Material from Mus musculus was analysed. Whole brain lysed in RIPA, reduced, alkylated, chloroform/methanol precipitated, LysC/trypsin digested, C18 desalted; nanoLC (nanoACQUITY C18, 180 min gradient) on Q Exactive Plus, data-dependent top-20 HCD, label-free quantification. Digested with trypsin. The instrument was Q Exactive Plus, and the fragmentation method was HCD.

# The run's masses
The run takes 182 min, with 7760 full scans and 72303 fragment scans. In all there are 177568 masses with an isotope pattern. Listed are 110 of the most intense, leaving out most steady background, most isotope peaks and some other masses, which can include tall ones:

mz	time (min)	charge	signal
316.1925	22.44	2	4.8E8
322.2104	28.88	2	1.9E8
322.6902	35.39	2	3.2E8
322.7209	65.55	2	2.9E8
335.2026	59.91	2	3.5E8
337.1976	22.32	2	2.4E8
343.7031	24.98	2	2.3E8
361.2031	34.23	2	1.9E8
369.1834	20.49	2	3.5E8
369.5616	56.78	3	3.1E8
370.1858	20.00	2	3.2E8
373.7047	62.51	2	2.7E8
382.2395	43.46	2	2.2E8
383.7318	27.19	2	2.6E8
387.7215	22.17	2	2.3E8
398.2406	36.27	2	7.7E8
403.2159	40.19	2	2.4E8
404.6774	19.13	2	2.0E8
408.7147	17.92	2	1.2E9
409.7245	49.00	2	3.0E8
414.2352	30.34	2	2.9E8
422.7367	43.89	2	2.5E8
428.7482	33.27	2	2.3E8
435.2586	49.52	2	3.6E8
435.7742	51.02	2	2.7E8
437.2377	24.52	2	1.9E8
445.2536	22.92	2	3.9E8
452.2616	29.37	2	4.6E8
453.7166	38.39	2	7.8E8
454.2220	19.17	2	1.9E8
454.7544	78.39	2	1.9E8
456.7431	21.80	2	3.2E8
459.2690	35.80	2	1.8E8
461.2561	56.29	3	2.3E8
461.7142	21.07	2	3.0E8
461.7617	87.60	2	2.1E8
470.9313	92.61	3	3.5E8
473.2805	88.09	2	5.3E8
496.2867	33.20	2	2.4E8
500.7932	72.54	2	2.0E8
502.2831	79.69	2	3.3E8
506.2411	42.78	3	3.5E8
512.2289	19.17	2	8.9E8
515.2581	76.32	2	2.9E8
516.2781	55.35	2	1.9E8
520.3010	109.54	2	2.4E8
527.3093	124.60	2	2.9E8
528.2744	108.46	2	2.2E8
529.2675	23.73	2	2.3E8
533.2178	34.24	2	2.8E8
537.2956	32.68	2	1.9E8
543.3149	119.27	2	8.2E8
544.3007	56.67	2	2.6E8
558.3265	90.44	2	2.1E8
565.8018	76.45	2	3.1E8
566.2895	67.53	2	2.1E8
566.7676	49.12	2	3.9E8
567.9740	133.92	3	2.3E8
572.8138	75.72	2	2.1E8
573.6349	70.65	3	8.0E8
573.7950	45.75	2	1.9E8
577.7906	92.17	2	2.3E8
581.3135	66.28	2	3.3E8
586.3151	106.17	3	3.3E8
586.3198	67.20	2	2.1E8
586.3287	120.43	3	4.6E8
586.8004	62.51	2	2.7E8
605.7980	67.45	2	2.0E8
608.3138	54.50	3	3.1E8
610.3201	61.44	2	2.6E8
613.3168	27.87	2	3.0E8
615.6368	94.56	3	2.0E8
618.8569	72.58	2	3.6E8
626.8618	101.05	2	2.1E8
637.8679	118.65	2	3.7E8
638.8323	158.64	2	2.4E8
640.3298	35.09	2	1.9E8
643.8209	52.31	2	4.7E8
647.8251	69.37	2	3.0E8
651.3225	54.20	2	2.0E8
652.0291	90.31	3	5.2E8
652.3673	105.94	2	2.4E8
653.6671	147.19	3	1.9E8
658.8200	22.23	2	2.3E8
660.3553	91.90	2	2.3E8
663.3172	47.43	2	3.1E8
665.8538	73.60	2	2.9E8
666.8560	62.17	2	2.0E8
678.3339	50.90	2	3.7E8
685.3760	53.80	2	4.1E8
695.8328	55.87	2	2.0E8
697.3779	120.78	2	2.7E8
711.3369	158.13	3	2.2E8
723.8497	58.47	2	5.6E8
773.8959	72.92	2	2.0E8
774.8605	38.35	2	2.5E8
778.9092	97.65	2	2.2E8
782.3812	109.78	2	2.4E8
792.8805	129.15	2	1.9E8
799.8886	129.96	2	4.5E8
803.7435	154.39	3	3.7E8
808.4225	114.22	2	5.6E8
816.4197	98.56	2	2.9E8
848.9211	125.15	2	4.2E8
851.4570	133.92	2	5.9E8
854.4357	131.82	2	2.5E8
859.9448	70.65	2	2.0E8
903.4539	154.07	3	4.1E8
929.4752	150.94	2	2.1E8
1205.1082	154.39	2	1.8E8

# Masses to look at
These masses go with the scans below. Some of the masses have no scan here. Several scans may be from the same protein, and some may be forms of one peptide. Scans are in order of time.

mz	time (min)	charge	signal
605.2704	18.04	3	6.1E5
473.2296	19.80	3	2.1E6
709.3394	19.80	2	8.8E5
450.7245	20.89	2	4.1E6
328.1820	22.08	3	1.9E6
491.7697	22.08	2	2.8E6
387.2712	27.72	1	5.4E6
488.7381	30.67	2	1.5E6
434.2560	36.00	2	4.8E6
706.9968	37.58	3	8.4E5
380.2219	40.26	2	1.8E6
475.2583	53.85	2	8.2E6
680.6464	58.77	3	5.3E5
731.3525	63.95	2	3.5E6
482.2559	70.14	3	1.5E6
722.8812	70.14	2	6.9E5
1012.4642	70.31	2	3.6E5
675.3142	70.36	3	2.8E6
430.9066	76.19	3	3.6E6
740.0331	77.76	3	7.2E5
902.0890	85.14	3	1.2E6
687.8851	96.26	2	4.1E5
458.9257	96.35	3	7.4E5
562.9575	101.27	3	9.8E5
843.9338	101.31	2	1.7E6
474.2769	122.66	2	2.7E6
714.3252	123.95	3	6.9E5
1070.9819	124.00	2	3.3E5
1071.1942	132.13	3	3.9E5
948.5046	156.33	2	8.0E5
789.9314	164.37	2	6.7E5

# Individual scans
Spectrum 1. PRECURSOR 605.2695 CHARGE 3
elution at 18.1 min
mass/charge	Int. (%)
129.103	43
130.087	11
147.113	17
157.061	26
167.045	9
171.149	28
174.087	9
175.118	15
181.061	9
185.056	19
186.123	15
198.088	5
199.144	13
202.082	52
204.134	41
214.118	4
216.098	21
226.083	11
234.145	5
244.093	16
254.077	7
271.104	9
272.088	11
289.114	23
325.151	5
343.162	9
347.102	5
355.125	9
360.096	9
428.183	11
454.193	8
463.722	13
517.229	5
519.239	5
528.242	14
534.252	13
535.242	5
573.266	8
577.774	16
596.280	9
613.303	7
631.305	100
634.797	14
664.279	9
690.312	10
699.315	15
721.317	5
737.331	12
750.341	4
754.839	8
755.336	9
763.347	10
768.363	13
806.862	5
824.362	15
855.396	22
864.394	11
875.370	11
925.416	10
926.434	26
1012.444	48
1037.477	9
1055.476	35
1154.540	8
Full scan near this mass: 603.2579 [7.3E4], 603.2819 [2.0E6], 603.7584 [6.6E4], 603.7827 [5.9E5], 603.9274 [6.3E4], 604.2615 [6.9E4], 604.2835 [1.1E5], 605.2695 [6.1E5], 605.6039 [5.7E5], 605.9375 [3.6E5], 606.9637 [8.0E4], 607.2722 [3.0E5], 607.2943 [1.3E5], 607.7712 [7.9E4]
Sequence: SNSQENVEASHPSQDGK
Conf.: 99%
From: Amyloid-beta A4 precursor protein-binding family A member 1 (Apba1, B2RUJ5)
Interpreted peaks:
631.305: y6
202.082: b2
129.103: y1-H2O
204.134: y2
1055.476: y10
926.434: y9
289.114: b3
855.396: y8
216.098: internal-SQ
185.056: b2-NH3
147.113: y1
244.093: internal-EN
577.774: y11++
186.123: y2-H2O
699.315: y13++
528.242: y10++
634.797: y12++
534.252: y5
768.363: y7
463.722: y9++
272.088: b3-NH3
226.083: internal-EN-H2O
130.087: y1-NH3
690.312: y13-H2O++
763.347: y14++
174.087: a2
755.336: y14-NH3++ isotope
271.104: b3-H2O
343.162: internal-ENV
1154.540: y11
754.839: y14-NH3++
198.088: internal-SQ-H2O
517.229: y5-NH3
325.151: internal-ENV-H2O
519.239: y10-H2O++
806.862: y15++
214.118: internal-NV

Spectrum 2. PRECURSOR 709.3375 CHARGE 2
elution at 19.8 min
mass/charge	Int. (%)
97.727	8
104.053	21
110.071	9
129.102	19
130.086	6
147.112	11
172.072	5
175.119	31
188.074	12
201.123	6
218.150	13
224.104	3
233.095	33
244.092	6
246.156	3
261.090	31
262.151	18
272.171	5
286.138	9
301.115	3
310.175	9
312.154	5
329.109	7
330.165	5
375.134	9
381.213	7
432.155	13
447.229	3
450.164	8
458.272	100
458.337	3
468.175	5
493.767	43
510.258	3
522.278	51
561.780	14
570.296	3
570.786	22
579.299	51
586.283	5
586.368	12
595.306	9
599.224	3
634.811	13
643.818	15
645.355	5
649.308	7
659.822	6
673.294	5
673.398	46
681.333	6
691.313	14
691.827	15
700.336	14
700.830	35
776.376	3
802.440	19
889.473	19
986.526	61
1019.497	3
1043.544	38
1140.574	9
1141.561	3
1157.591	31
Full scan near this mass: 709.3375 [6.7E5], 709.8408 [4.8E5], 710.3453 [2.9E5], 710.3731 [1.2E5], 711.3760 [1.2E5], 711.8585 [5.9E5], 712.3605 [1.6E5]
Sequence: MENGPSESKPVSR
Conf.: 99%
From: DmX-like protein 2 (Dmxl2, Q8BPN8)
Interpreted peaks:
458.272: y4
986.526: y9
579.299: y11++
522.278: y10++
673.398: y6
493.767: y9++
1043.544: y10
700.830: p-NH3++
233.095: a2
261.090: b2
1157.591: y11
175.119: y1
570.786: y11-NH3++
104.053: immonium M
802.440: y7
889.473: y8
262.151: y2
643.818: y12++
700.336: p-H2O++
634.811: y12-H2O++
432.155: b4
586.368: y5
375.134: b3
1140.574: y11-NH3
244.092: internal-EN
172.072: internal-NG
301.115: internal-ENG
570.296: y11-H2O++

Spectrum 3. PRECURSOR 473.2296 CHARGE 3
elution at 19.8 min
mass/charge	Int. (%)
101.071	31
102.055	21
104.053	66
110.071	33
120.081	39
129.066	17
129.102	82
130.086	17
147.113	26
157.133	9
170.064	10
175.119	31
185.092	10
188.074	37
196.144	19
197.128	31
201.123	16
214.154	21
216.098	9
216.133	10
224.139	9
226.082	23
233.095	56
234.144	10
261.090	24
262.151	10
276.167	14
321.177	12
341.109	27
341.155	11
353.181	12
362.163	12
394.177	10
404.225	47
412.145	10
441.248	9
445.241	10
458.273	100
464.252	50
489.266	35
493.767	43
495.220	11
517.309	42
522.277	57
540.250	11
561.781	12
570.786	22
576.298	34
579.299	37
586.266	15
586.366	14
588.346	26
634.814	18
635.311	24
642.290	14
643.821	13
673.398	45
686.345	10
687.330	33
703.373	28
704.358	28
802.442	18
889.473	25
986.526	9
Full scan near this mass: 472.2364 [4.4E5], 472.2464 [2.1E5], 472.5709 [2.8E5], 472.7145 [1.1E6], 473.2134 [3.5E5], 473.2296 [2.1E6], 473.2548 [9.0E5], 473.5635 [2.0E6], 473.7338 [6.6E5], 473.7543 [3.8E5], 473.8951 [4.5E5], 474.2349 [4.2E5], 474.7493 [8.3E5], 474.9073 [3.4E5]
The same neutral mass as scan 2, at another charge and at about the same time. The peaks in common include scan 2's y6, y7, y8, y9, y9++, y10++, y11++ and y12++.
Sequence: MENGPSESKPVSR
Conf.: 99%
From: DmX-like protein 2 (Dmxl2, Q8BPN8)
Interpreted peaks:
458.273: y4
104.053: immonium M
522.277: y10++
233.095: a2
673.398: y6
493.767: y9++
579.299: y11++
175.119: y1
889.473: y8
635.311: y12-NH3++
261.090: b2
570.786: y11-NH3++
102.055: immonium E
802.442: y7
634.814: y12-H2O++
586.366: y5
643.821: y12++
262.151: y2
445.241: y8++
986.526: y9
441.248: y4-NH3

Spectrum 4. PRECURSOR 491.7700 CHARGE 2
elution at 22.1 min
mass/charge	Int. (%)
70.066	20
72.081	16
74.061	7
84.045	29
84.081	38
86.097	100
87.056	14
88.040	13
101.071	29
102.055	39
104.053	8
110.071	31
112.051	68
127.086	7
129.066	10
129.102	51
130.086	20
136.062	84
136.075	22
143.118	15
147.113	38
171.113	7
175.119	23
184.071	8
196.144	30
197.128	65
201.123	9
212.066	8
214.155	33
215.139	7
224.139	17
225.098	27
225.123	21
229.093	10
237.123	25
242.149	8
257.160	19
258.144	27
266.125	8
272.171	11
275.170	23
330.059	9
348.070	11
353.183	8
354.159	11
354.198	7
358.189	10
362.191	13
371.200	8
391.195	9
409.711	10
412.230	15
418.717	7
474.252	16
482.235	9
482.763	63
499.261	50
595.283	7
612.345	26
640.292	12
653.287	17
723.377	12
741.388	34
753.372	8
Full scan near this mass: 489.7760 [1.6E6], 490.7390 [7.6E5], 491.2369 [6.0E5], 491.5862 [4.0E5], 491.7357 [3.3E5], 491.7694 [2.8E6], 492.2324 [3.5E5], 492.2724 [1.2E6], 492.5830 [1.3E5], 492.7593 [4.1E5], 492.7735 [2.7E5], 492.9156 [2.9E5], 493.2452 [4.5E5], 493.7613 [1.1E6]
Sequence: QLEISHQK
Conf.: 99%
From: Alpha-2-macroglobulin receptor-associated protein (Lrpap1, P55302)
Interpreted peaks:
86.097: immonium L/I
482.763: p-H2O++
129.102: y1-H2O
499.261: y4
102.055: immonium E
84.081: immonium K-NH3
147.113: y1
741.388: y6
214.155: a2
110.071: immonium H
101.071: a1
84.045: immonium E-H2O
258.144: y2-NH3
225.098: internal-SH
612.345: y5
275.170: y2
225.123: b2-NH3
130.086: y1-NH3
257.160: y2-H2O
224.139: b2-H2O
412.230: y3
362.191: y6-H2O++
723.377: y6-H2O
409.711: b7-H2O++
482.235: y4-NH3
201.123: internal-IS
266.125: internal-HQ
242.149: b2
353.183: b3-H2O
418.717: b7++

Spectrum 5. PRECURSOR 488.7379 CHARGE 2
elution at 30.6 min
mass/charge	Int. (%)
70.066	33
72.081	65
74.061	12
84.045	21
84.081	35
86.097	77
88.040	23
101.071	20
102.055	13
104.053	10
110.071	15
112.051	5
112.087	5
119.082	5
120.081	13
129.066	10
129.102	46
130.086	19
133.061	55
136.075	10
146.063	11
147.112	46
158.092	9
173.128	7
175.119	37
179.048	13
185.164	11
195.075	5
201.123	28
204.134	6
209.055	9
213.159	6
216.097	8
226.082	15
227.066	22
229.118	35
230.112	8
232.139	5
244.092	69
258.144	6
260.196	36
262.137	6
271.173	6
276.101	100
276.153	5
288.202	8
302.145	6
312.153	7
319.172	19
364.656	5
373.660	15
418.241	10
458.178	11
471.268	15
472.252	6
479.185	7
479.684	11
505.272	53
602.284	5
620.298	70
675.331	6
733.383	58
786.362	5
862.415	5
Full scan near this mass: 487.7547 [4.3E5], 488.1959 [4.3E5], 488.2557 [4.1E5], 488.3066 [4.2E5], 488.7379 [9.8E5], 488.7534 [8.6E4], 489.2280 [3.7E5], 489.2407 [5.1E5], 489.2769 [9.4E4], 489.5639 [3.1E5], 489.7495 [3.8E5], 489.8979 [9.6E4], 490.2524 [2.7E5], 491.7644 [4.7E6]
Sequence: DQLDSVSGR
Conf.: 99%
From: DmX-like protein 2 (Dmxl2, Q8BPN8)
Interpreted peaks:
86.097: immonium L/I
620.298: y6
244.092: b2
72.081: immonium V
733.383: y7
505.272: y5
175.119: y1
229.118: internal-LD
201.123: internal-LD-CO
88.040: a1
227.066: b2-NH3
84.045: immonium Q-NH3
101.071: immonium Q
319.172: y3
226.082: b2-H2O
418.241: y4
158.092: y1-NH3
216.097: a2
302.145: y3-NH3
112.087: immonium R-NH3
232.139: y2
602.284: y6-H2O

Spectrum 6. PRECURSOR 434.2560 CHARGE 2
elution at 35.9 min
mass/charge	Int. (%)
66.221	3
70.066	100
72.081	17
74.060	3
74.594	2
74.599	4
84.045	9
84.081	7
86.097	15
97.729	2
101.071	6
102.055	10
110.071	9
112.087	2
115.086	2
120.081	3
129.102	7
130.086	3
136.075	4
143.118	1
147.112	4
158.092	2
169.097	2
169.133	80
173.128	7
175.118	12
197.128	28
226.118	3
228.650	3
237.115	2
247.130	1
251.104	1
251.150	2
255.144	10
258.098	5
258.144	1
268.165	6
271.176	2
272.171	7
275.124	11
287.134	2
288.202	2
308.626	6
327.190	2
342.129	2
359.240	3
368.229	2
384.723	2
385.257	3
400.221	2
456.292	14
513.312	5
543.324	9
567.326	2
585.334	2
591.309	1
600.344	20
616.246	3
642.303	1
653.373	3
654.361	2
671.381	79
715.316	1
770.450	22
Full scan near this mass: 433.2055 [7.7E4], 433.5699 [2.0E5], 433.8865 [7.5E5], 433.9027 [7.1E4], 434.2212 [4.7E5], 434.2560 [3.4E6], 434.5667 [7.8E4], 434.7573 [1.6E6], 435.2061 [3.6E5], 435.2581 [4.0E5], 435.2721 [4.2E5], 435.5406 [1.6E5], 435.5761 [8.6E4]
Sequence: PVASQLPR
Conf.: 90%
Could also be: VPQPGTLR [5%]
Another sequence also explains some of the peaks.
Interpreted peaks, taking the likeliest candidate:
70.066: immonium P
169.133: a2
671.381: y6
197.128: b2
770.450: y7
600.344: y5
72.081: immonium V
86.097: immonium L/I
175.118: y1
255.144: y2-NH3
84.045: immonium Q-NH3
272.171: y2
101.071: immonium Q
268.165: b3
513.312: y4
385.257: y3
653.373: y6-H2O
287.134: internal-ASQ
654.361: y6-NH3
112.087: immonium R-NH3
400.221: internal-ASQL
368.229: y3-NH3
158.092: y1-NH3
327.190: y6-H2O++
258.144: internal-VAS
Probable second peptide in the scan: HHPEDVEPALR, 3+, precursor 433.89. Ions: b2 275.124, y2 288.202, y3 359.240, y4 456.292, y5 585.334, b5 616.246, b6 715.316

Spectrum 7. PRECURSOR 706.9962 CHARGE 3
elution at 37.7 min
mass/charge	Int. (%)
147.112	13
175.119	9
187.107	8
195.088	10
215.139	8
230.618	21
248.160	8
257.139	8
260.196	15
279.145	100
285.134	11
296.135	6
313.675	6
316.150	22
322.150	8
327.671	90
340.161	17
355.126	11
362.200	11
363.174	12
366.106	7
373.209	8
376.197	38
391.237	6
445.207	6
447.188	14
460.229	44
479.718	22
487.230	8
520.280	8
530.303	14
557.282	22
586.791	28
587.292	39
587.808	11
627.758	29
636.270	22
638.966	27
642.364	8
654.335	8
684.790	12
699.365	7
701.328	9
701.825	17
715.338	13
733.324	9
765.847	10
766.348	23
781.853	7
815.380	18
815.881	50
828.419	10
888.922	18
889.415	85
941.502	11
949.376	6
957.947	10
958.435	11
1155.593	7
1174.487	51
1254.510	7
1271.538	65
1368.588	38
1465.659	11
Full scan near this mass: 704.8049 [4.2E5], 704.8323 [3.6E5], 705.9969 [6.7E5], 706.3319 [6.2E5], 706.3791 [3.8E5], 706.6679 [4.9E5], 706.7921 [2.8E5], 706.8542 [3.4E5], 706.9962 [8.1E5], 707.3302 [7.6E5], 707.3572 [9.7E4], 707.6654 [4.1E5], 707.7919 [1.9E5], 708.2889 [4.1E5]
Sequence: GHPAPPPPPPPQEEEEEER
Conf.: 99%
From: Amyloid-beta A4 precursor protein-binding family A member 1 (Apba1, B2RUJ5)
Interpreted peaks:
279.145: b6++
327.671: b7++
1271.538: y10
1174.487: y9
460.229: b5
1368.588: y11
376.197: b8++
627.758: y10-NH3++
557.282: b6
636.270: y10++
230.618: b5++
684.790: y11++
363.174: b4
1465.659: y12
195.088: b2
175.119: y1
733.324: y12++
701.328: p-NH3+++
654.335: b7
781.853: y13++
1254.510: y10-NH3
949.376: y7

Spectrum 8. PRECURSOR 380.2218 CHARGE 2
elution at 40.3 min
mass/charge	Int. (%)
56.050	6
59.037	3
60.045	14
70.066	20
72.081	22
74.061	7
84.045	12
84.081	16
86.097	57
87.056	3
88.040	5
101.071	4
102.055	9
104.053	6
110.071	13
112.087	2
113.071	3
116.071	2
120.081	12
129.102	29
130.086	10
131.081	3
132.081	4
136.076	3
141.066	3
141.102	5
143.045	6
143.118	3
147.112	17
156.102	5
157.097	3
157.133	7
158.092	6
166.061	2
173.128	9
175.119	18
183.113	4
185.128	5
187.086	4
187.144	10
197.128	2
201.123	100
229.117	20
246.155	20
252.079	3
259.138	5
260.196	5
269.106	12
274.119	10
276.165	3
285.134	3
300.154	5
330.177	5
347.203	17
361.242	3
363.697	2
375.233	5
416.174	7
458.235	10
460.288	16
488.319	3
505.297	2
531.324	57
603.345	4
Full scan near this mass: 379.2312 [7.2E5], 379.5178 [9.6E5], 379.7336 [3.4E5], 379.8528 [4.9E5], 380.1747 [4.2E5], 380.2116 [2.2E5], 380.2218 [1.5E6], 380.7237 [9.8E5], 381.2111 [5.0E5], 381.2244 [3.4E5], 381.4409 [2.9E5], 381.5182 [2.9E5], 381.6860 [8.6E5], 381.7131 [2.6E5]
Sequence: DIAIATR
Conf.: 75%
From: ATPase family AAA domain-containing protein 3A (Atad3a, Q925I1), if the peptide is right
Interpreted peaks:
201.123: a2
86.097: immonium L/I
531.324: y5
229.117: b2
175.119: y1
347.203: y3
460.288: y4
157.133: internal-IA-CO
74.061: immonium T
158.092: y1-NH3
330.177: y3-NH3
300.154: b3
88.040: a1
259.138: y2-NH3
185.128: internal-IA
276.165: y2
112.087: immonium R-NH3

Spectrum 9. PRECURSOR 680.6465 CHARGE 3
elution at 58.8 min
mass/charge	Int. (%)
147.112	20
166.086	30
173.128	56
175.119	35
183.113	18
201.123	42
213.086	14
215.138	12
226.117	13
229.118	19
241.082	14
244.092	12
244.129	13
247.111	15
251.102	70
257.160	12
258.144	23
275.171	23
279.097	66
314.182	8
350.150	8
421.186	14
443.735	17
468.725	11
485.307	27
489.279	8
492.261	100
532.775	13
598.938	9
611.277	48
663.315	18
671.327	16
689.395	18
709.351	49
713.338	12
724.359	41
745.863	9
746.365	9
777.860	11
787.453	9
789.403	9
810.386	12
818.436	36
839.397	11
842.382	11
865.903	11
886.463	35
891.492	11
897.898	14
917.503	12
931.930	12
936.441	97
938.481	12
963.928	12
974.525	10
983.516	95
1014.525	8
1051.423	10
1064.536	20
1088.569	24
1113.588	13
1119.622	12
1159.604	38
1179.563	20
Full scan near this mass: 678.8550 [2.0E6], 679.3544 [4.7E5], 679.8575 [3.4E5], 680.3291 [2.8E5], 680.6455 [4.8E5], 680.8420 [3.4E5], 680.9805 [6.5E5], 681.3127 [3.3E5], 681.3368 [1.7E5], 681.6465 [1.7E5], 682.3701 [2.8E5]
Sequence: LDQEEM[Oxidation]VDKPDIGSYER
Conf.: 99%
From: DmX-like protein 2 (Dmxl2, Q8BPN8)
Interpreted peaks:
936.441: y8
611.277: y5
201.123: a2
724.359: y6
175.119: y1
258.144: internal-IGS
1179.563: y10
1064.536: y9
229.118: b2
897.898: y15-NH3++
532.775: y9++
713.338: y12++
931.930: y16-CH4SO++
810.386: y14-CH4SO++
963.928: y16++
468.725: y8++
777.860: y13++
839.397: y7
842.382: y14++
746.365: y13-CH4SO++ isotope
745.863: y13-CH4SO++

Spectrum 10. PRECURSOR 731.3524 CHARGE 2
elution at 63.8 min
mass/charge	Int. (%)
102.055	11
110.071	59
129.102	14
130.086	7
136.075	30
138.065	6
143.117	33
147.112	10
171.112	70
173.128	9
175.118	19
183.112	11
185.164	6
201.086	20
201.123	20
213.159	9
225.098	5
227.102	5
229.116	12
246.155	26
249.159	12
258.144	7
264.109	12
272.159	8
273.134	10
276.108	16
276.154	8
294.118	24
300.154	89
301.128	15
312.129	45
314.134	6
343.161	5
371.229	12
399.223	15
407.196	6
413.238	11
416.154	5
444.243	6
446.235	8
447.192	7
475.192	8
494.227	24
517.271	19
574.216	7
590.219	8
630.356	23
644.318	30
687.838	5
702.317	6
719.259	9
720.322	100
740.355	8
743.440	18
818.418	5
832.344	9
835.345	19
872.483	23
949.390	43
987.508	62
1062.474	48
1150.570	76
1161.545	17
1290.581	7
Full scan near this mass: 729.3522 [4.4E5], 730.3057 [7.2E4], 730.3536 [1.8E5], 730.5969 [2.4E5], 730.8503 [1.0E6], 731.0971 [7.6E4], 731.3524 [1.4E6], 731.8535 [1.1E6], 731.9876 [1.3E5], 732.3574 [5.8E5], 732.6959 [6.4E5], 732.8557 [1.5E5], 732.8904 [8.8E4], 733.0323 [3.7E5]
Sequence: SSHYDELLAAEAR
Conf.: 99%
From: Staphylococcal nuclease domain-containing protein 1 (Snd1, Q78PY7)
Interpreted peaks:
1150.570: y10
987.508: y9
110.071: immonium H
312.129: b3
136.075: immonium Y
644.318: y11++
246.155: y2
294.118: b3-H2O
872.483: y8
630.356: y6
517.271: y5
175.118: y1
743.440: y7
102.055: immonium E
719.259: b6
832.344: b7
590.219: b5
475.192: b4
446.235: y4
343.161: internal-AAEA
416.154: internal-HYD
687.838: y12++

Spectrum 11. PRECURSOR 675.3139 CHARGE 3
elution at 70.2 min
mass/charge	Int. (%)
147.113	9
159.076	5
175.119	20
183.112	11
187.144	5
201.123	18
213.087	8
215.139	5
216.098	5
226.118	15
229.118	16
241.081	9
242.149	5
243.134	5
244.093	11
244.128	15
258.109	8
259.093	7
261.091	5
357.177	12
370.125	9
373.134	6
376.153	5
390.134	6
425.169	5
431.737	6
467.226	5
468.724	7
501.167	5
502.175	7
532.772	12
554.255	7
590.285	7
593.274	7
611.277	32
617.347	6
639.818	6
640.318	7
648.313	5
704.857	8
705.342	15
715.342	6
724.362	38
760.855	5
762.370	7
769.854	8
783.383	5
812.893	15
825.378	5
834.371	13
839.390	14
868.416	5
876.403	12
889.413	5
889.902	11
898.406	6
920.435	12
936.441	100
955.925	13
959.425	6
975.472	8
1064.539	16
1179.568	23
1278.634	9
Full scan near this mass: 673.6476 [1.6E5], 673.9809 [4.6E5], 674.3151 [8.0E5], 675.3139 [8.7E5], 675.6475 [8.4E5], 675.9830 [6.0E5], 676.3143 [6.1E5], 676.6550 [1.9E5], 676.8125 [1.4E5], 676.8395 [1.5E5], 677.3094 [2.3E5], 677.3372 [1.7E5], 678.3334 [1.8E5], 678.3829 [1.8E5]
Relative to scan 9, this peptide measures about 16.00 Da lighter. Recurring here: that scan's y5, y6, y7, y8, y8++, y9, y9++ and y10. Moved by the same mass, divided by the ion's charge: scan 9's y12++ to 705.342, y13++ to 769.854, y16++ to 955.925.
Sequence: LDQEEMVDKPDIGSYER
Conf.: 99%
From: DmX-like protein 2 (Dmxl2, Q8BPN8)
Interpreted peaks:
936.441: y8
724.362: y6
611.277: y5
1179.568: y10
175.119: y1
201.123: a2
1064.539: y9
229.118: b2
705.342: y12++
244.128: internal-DK
839.390: y7
955.925: y16++
532.772: y9++
357.177: b3
889.902: y15-NH3++
244.093: internal-DQ
1278.634: y11
241.081: internal-EE-H2O
769.854: y13++
213.087: internal-PD
258.109: internal-QE
468.724: y8++
593.274: b10++
640.318: y11++ isotope
554.255: y4
590.285: y10++
259.093: internal-EE
502.175: internal-DQEE
639.818: y11++
373.134: internal-DQE
390.134: internal-EEM
898.406: y15++
261.091: internal-EM
760.855: y13-H2O++
216.098: internal-DQ-CO
825.378: y14-H2O++
889.413: y15-H2O++
467.226: y3

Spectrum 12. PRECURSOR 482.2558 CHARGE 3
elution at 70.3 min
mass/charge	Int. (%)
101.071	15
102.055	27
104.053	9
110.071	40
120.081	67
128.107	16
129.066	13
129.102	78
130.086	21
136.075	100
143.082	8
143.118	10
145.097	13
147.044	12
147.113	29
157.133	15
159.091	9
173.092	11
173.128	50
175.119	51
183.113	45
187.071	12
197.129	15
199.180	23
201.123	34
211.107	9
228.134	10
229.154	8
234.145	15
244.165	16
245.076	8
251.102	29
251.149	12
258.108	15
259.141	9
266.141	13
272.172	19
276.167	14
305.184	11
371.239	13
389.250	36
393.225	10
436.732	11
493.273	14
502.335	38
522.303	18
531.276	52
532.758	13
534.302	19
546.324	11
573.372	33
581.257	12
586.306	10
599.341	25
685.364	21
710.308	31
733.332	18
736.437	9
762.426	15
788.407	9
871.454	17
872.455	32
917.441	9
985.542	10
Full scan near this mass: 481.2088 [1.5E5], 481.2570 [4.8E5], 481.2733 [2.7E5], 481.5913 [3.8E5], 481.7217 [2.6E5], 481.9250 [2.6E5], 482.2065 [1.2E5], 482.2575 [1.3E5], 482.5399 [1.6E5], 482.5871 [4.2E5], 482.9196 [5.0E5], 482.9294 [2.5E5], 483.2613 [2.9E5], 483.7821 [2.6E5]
Sequence: KLLDELSDPEASK
Conf.: 90%
From: DmX-like protein 2 (Dmxl2, Q8BPN8)
Interpreted peaks:
129.102: y1-H2O
531.276: y5
147.113: y1
102.055: immonium E
599.341: b5
130.086: y1-NH3
733.332: y7
234.145: y2
266.141: y5++
305.184: y3

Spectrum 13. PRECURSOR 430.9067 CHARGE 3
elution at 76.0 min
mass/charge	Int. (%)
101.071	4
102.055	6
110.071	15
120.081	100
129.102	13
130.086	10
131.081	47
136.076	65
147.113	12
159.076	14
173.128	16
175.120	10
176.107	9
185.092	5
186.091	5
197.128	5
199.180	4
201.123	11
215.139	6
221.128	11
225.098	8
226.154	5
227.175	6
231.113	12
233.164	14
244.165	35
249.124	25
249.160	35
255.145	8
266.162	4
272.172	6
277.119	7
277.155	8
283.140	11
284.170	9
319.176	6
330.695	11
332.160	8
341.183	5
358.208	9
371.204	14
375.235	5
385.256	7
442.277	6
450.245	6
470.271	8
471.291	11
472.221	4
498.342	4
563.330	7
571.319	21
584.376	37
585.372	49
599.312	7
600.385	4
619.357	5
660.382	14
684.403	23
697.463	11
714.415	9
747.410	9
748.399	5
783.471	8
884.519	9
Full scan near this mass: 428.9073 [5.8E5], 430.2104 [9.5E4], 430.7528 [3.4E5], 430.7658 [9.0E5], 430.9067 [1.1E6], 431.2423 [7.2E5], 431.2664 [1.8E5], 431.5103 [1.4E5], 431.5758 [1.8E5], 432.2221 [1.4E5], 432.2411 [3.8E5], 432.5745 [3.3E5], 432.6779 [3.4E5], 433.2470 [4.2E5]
Sequence: SAFTTVLTVSHK
Conf.: 99%
From: DmX-like protein 2 (Dmxl2, Q8BPN8)
Interpreted peaks:
120.081: immonium F
131.081: a2
684.403: y6
571.319: y5
110.071: immonium H
159.076: b2
371.204: y3
129.102: y1-H2O
147.113: y1
130.086: y1-NH3
884.519: y8
284.170: y2
470.271: y4
783.471: y7
277.155: y5-H2O++
266.162: y2-H2O

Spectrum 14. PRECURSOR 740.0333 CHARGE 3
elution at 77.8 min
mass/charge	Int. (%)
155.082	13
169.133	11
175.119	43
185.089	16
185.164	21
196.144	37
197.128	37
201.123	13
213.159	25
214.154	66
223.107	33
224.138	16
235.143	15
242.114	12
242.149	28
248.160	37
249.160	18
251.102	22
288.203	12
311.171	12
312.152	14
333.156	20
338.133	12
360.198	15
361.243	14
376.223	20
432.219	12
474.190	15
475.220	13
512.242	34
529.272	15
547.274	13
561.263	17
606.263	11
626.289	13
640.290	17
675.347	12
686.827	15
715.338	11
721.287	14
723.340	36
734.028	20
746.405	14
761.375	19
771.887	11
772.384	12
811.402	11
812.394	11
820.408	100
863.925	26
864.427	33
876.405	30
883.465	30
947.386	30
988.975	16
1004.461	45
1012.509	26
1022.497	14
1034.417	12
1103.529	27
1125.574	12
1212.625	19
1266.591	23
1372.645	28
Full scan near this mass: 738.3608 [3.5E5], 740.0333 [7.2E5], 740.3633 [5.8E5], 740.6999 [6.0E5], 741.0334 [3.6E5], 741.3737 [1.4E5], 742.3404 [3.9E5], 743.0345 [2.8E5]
Sequence: QISYSPGIC[Carbamidomethyl]SIEHQQEITK
Conf.: 99%
From: Serine/threonine-protein kinase MRCK alpha (Cdc42bpa, Q3UU96)
Interpreted peaks:
820.408: y14++
214.154: a2
248.160: y2
864.427: y15++ isotope
883.465: y7
242.149: b2
1372.645: y11
863.925: y15++
1012.509: y8
734.028: p-H2O+++
1212.625: y10
561.263: b5-H2O
224.138: b2-H2O
988.975: y17++
686.827: y11++
312.152: b3-NH3
746.405: y6
361.243: y3
475.220: b4-NH3
772.384: y13++ isotope
242.114: internal-SPG
311.171: b3-H2O
338.133: internal-SYS
1125.574: y9
715.338: b7-H2O
811.402: y14-H2O++
771.887: y13++

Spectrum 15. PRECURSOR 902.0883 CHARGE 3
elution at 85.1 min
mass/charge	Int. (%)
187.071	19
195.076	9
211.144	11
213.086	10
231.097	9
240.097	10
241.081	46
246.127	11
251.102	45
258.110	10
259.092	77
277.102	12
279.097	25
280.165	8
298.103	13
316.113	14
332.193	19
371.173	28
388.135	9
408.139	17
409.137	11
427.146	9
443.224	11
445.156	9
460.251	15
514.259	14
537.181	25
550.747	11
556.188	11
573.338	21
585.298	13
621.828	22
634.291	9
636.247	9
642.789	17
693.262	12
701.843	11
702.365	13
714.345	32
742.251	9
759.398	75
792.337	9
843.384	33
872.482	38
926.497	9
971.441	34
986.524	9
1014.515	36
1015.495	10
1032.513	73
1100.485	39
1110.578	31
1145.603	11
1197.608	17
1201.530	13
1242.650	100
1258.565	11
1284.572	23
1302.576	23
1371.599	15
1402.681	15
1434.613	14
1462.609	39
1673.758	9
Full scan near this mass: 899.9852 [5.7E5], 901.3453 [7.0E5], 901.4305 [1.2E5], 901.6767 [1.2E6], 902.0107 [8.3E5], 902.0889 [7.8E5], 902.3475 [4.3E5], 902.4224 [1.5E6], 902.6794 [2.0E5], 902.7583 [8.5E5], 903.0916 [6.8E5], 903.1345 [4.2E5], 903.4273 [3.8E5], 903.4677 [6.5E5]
Sequence: LREDAEEQETTC[Carbamidomethyl]PIC[Carbamidomethyl]LGEIQNAK
Conf.: 99%
From: Probable E3 ubiquitin-protein ligase DTX3 (Dtx3, Q80V91)
Interpreted peaks:
1242.650: y11
259.092: internal-EE
759.398: y7
1032.513: y9
241.081: internal-EE-H2O
1100.485: b9
1462.609: b12
872.482: y8
971.441: b8
843.384: b7
714.345: b6
371.173: internal-C[Carbamidomethyl]PI
1302.576: b11
1284.572: b11-H2O
621.828: y11++
573.338: y5
332.193: y3
187.071: internal-DA
642.789: b11-H2O++
460.251: y4
1402.681: y12
1434.613: a12
514.259: b4
316.113: internal-EDA
1201.530: b10
585.298: b5
298.103: internal-EDA-H2O
211.144: internal-PI
701.843: y12++
550.747: b9++
443.224: y4-NH3
1145.603: y10
240.097: internal-EQ-H2O
258.110: internal-EQ
1015.495: y9-NH3
213.086: internal-ET-H2O
231.097: internal-ET
445.156: internal-EDAE

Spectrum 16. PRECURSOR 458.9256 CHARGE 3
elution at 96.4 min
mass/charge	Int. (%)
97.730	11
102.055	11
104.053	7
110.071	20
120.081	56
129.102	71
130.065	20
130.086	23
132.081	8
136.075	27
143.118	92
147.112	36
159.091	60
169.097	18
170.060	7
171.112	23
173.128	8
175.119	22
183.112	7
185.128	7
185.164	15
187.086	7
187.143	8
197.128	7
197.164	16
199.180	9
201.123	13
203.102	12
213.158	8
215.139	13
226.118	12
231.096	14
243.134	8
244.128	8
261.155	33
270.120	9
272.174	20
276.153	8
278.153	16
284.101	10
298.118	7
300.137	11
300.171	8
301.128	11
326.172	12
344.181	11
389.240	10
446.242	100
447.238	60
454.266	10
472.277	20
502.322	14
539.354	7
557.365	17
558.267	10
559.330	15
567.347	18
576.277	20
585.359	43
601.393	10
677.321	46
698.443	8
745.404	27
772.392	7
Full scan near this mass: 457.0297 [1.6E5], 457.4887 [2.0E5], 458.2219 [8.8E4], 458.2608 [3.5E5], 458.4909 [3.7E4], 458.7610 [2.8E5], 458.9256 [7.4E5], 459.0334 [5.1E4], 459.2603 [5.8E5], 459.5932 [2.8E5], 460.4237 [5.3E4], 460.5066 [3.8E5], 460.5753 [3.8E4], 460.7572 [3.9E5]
Sequence: KIETLLTEWNK
Conf.: 99%
From: DmX-like protein 2 (Dmxl2, Q8BPN8)
Interpreted peaks:
129.102: y1-H2O
159.091: immonium W
447.238: y3
677.321: y5
585.359: b5
147.112: y1
261.155: y2
130.086: y1-NH3
576.277: y4
472.277: b4
567.347: b5-H2O
557.365: a5
326.172: internal-IET-H2O
344.181: internal-IET
102.055: immonium E
454.266: b4-H2O
558.267: y4-H2O
244.128: y2-NH3
698.443: b6
772.392: y6-H2O

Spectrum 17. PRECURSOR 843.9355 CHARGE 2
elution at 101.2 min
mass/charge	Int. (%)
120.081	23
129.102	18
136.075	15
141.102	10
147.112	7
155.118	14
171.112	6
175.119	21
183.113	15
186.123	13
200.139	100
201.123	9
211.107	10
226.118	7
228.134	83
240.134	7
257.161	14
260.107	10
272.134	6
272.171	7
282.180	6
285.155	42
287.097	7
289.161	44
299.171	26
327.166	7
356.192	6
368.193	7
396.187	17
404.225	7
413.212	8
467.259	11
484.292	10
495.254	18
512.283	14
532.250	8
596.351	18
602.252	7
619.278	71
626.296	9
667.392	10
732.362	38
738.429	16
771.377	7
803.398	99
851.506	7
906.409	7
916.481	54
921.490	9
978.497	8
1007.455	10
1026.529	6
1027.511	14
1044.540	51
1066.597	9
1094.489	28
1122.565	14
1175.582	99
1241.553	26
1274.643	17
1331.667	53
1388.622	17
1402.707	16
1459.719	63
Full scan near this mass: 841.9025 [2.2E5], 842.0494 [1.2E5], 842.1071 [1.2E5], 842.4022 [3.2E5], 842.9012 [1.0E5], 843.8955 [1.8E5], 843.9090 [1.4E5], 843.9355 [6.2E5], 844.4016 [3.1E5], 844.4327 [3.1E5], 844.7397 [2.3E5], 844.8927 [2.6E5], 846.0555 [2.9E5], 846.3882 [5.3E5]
Sequence: NIGAGVMQIAISQDNR
Conf.: 99%
From: DmX-like protein 2 (Dmxl2, Q8BPN8)
Interpreted peaks:
200.139: a2
1175.582: y10
803.398: y7
228.134: b2
619.278: y5
1459.719: y14
916.481: y8
1331.667: y12
1044.540: y9
289.161: y2
285.155: b3
732.362: y6
299.171: internal-IGAG
175.119: y1
495.254: b6-NH3
396.187: b5-NH3
1274.643: y11
1402.707: y13
183.113: internal-IS-H2O
512.283: b6
1027.511: y9-NH3
257.161: a3
260.107: internal-MQ
211.107: b2-NH3
201.123: internal-IS
626.296: b7-NH3
532.250: y4
413.212: b5
771.377: b8
602.252: y5-NH3
1026.529: y9-H2O
356.192: b4
171.112: internal-IG
272.134: y2-NH3

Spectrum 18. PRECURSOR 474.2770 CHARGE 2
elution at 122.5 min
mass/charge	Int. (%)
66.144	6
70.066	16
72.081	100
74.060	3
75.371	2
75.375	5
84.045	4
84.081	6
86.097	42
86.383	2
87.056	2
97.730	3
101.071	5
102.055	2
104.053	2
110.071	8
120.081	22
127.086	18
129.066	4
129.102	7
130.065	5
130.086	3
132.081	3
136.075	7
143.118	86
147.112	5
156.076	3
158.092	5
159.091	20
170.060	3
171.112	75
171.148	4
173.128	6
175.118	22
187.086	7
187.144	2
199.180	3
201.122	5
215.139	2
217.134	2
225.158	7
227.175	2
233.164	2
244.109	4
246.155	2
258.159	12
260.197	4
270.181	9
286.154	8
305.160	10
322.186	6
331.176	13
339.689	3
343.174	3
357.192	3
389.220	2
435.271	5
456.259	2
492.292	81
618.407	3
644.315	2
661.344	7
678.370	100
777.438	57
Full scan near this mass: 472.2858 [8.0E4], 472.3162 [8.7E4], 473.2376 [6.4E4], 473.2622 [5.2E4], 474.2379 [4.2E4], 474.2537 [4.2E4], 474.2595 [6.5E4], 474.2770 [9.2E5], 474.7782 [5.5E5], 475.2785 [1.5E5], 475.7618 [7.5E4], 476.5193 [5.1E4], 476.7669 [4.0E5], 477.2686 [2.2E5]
Sequence: AVVWGLFR
Conf.: 99%
From: DmX-like protein 2 (Dmxl2, Q8BPN8)
Interpreted peaks:
678.370: y5
72.081: immonium V
143.118: a2
492.292: y4
171.112: b2
777.438: y6
86.097: immonium L/I
175.118: y1
120.081: immonium F
159.091: immonium W
331.176: y5-NH3++
258.159: internal-VW-CO
305.160: y2-NH3
270.181: b3
286.154: internal-VW
661.344: y5-NH3
322.186: y2
158.092: y1-NH3
435.271: y3
244.109: internal-WG
357.192: internal-WGL
343.174: internal-VWG
339.689: y5++
456.259: b4
389.220: y6++

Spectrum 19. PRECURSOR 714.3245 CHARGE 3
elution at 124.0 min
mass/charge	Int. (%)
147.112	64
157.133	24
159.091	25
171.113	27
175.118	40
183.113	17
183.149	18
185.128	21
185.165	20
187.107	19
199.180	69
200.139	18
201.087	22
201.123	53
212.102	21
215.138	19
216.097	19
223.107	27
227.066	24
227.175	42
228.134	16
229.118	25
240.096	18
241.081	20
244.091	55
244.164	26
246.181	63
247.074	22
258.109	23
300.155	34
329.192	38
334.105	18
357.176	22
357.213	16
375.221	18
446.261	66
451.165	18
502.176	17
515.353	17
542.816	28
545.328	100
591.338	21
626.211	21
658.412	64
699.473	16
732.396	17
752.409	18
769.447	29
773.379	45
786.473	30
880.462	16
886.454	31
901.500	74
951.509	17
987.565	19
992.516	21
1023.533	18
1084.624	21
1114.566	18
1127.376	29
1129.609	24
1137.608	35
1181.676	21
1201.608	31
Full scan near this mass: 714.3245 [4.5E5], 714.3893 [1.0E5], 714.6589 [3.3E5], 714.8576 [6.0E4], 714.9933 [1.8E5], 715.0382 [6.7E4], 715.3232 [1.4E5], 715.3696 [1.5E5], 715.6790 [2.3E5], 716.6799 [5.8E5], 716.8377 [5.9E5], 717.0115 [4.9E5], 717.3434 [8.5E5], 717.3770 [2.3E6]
Sequence: MDSYEQEEDIDQIVAEVK
Conf.: 99%
From: Amyloid-beta A4 precursor protein-binding family A member 1 (Apba1, B2RUJ5)
Interpreted peaks:
545.328: y5
901.500: y8
446.261: y4
658.412: y6
147.112: y1
246.181: y2
300.155: internal-VAE
786.473: y7
1127.376: b9
769.447: y7-NH3
1129.609: y10
247.074: b2
357.176: internal-IDQ
626.211: b5
334.105: b3
375.221: y3
502.176: internal-QEED
357.213: y3-H2O

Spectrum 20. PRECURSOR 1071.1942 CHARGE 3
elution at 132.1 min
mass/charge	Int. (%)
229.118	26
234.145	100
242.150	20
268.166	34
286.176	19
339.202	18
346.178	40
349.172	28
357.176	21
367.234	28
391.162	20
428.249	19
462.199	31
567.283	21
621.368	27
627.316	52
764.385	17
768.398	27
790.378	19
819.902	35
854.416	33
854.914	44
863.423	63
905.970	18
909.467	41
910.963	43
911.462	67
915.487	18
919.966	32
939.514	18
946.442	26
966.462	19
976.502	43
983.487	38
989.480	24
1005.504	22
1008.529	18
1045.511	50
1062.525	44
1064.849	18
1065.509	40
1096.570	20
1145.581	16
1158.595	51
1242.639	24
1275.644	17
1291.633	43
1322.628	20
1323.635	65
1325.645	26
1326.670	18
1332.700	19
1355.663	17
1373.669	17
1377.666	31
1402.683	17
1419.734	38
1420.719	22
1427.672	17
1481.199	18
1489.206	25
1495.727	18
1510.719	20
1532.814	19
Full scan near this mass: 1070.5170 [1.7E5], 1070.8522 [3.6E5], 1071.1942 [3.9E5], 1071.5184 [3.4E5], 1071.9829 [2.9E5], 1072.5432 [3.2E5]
Sequence: DIQNTQCLLNVEHLSASCPHVTLQFADSK
Conf.: 90%
From: Staphylococcal nuclease domain-containing protein 1 (Snd1, Q78PY7)
Interpreted peaks:
234.145: y2
854.914: b15++
909.467: y8
1065.509: p-NH3+++
462.199: internal-QFAD
349.172: y3
229.118: b2
1242.639: b11
357.176: b3
567.283: y5
1008.529: y9
1481.199: b27-NH3++
1145.581: y10

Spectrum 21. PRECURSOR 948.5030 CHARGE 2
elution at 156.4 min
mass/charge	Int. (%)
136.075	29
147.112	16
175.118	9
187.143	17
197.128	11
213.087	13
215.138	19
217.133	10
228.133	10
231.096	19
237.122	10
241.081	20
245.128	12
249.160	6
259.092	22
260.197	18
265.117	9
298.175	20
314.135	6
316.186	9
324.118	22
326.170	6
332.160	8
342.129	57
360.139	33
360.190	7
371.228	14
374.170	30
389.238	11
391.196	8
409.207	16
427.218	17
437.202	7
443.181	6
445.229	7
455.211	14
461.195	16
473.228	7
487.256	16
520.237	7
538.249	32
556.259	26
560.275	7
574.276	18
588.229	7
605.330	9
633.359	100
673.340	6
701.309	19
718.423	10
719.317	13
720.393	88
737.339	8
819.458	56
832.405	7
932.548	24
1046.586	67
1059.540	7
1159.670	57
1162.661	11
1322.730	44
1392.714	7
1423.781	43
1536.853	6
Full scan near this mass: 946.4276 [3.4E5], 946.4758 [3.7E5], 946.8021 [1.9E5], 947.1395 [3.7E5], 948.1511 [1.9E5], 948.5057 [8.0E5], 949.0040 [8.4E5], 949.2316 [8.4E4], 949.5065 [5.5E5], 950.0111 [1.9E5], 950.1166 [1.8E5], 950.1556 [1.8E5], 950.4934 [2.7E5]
Sequence: EETLTYLNIVSPFELK
Conf.: 99%
From: E3 ubiquitin-protein ligase RNF14 (Rnf14, Q9JI90)
Interpreted peaks:
633.359: y5
720.393: y6
1046.586: y9
342.129: b3-H2O
1159.670: y10
819.458: y7
1322.730: y11
1423.781: y12
360.139: b3
374.170: internal-PFE
136.075: immonium Y
556.259: b5-H2O
932.548: y8
259.092: b2
298.175: internal-TLT-H2O
241.081: b2-H2O
231.096: a2
215.138: internal-TL
260.197: y2
574.276: b5
187.143: internal-TL-CO
487.256: internal-PFEL
147.112: y1
455.211: b4-H2O
371.228: y3-H2O
719.317: b6-H2O
245.128: internal-PF
389.238: y3
197.128: internal-TL-H2O
217.133: internal-PF-CO
228.133: internal-LN
237.122: internal-TY-CO
316.186: internal-TLT
265.117: internal-TY
391.196: internal-YLN
332.160: internal-SPF
737.339: b6
832.405: b7-H2O
1059.540: b9-H2O
473.228: b4
445.229: a4
1536.853: y13

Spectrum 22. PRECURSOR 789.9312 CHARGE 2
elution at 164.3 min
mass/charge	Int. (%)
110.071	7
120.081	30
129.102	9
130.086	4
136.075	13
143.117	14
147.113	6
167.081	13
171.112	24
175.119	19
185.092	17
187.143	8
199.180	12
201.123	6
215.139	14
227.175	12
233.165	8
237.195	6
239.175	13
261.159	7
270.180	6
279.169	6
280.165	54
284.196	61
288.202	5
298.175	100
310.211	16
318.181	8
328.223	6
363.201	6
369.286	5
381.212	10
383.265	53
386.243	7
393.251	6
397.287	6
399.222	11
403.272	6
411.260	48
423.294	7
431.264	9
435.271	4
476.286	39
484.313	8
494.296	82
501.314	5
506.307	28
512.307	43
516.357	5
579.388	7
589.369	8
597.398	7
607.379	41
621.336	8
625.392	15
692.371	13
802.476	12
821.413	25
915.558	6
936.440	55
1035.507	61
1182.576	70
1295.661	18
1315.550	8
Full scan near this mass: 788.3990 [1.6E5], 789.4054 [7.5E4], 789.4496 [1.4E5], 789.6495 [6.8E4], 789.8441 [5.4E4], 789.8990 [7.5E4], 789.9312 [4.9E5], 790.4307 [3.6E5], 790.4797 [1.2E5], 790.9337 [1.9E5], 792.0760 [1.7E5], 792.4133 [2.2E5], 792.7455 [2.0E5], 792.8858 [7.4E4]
Sequence: GLLLFVDEADAFLR
Conf.: 99%
From: ATPase family AAA domain-containing protein 3A (Atad3a, Q925I1)
Interpreted peaks:
1182.576: y10
284.196: b3
1035.507: y9
936.440: y8
120.081: immonium F
506.307: y4
821.413: y7
171.112: b2
175.119: y1
1295.661: y11
143.117: a2
692.371: y6
621.336: y5
288.202: y2
435.271: y3

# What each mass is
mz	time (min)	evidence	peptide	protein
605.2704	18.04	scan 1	SNSQENVEASHPSQDGK	Apba1
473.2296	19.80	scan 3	MENGPSESKPVSR	Dmxl2
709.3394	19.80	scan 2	MENGPSESKPVSR	Dmxl2
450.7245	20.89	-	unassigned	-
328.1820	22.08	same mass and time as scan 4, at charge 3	QLEISHQK	Lrpap1
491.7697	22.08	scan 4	QLEISHQK	Lrpap1
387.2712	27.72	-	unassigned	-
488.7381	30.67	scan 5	DQLDSVSGR	Dmxl2
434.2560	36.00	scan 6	PVASQLPR	-
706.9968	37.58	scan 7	GHPAPPPPPPPQEEEEEER	Apba1
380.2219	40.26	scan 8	DIAIATR (uncertain)	Atad3a, if the peptide is right
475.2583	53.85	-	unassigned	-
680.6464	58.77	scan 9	LDQEEM[Oxidation]VDKPDIGSYER	Dmxl2
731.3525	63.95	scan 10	SSHYDELLAAEAR	Snd1
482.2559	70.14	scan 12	KLLDELSDPEASK	Dmxl2
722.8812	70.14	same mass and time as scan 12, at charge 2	KLLDELSDPEASK	Dmxl2
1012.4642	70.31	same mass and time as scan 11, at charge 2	LDQEEMVDKPDIGSYER	Dmxl2
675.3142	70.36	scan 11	LDQEEMVDKPDIGSYER	Dmxl2
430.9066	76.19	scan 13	SAFTTVLTVSHK	Dmxl2
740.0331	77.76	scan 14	QISYSPGIC[Carbamidomethyl]SIEHQQEITK	Cdc42bpa
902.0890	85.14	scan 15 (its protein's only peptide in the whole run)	LREDAEEQETTC[Carbamidomethyl]PIC[Carbamidomethyl]LGEIQNAK	Dtx3 (rests on one peptide)
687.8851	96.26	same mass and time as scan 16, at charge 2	KIETLLTEWNK	Dmxl2
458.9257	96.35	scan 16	KIETLLTEWNK	Dmxl2
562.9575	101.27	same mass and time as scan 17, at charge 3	NIGAGVMQIAISQDNR	Dmxl2
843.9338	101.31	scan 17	NIGAGVMQIAISQDNR	Dmxl2
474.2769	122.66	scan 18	AVVWGLFR	Dmxl2
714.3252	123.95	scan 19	MDSYEQEEDIDQIVAEVK	Apba1
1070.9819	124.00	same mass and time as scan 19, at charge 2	MDSYEQEEDIDQIVAEVK	Apba1
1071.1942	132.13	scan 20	DIQNTQCLLNVEHLSASCPHVTLQFADSK	Snd1
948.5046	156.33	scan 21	EETLTYLNIVSPFELK	Rnf14
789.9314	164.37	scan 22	GLLLFVDEADAFLR	Atad3a

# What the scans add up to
- Scans 1, 7 and 19: 3 peptides of Amyloid-beta A4 precursor protein-binding family A member 1 (Apba1, B2RUJ5). These scans cover residues 57-75, 265-282 and 571-587 of its 842 residues.
- Scans 2, 3, 5, 9, 11, 12, 13, 16, 17 and 18: 8 peptides of DmX-like protein 2 (Dmxl2, Q8BPN8). These scans cover residues 494-504, 631-642, 800-812, 1676-1683, 1921-1942, 2105-2121 and 2988-3003 of its 3032 residues.
- Scans 10 and 20: 2 peptides of Staphylococcal nuclease domain-containing protein 1 (Snd1, Q78PY7). These scans cover residues 473-485 and 820-848 of its 910 residues.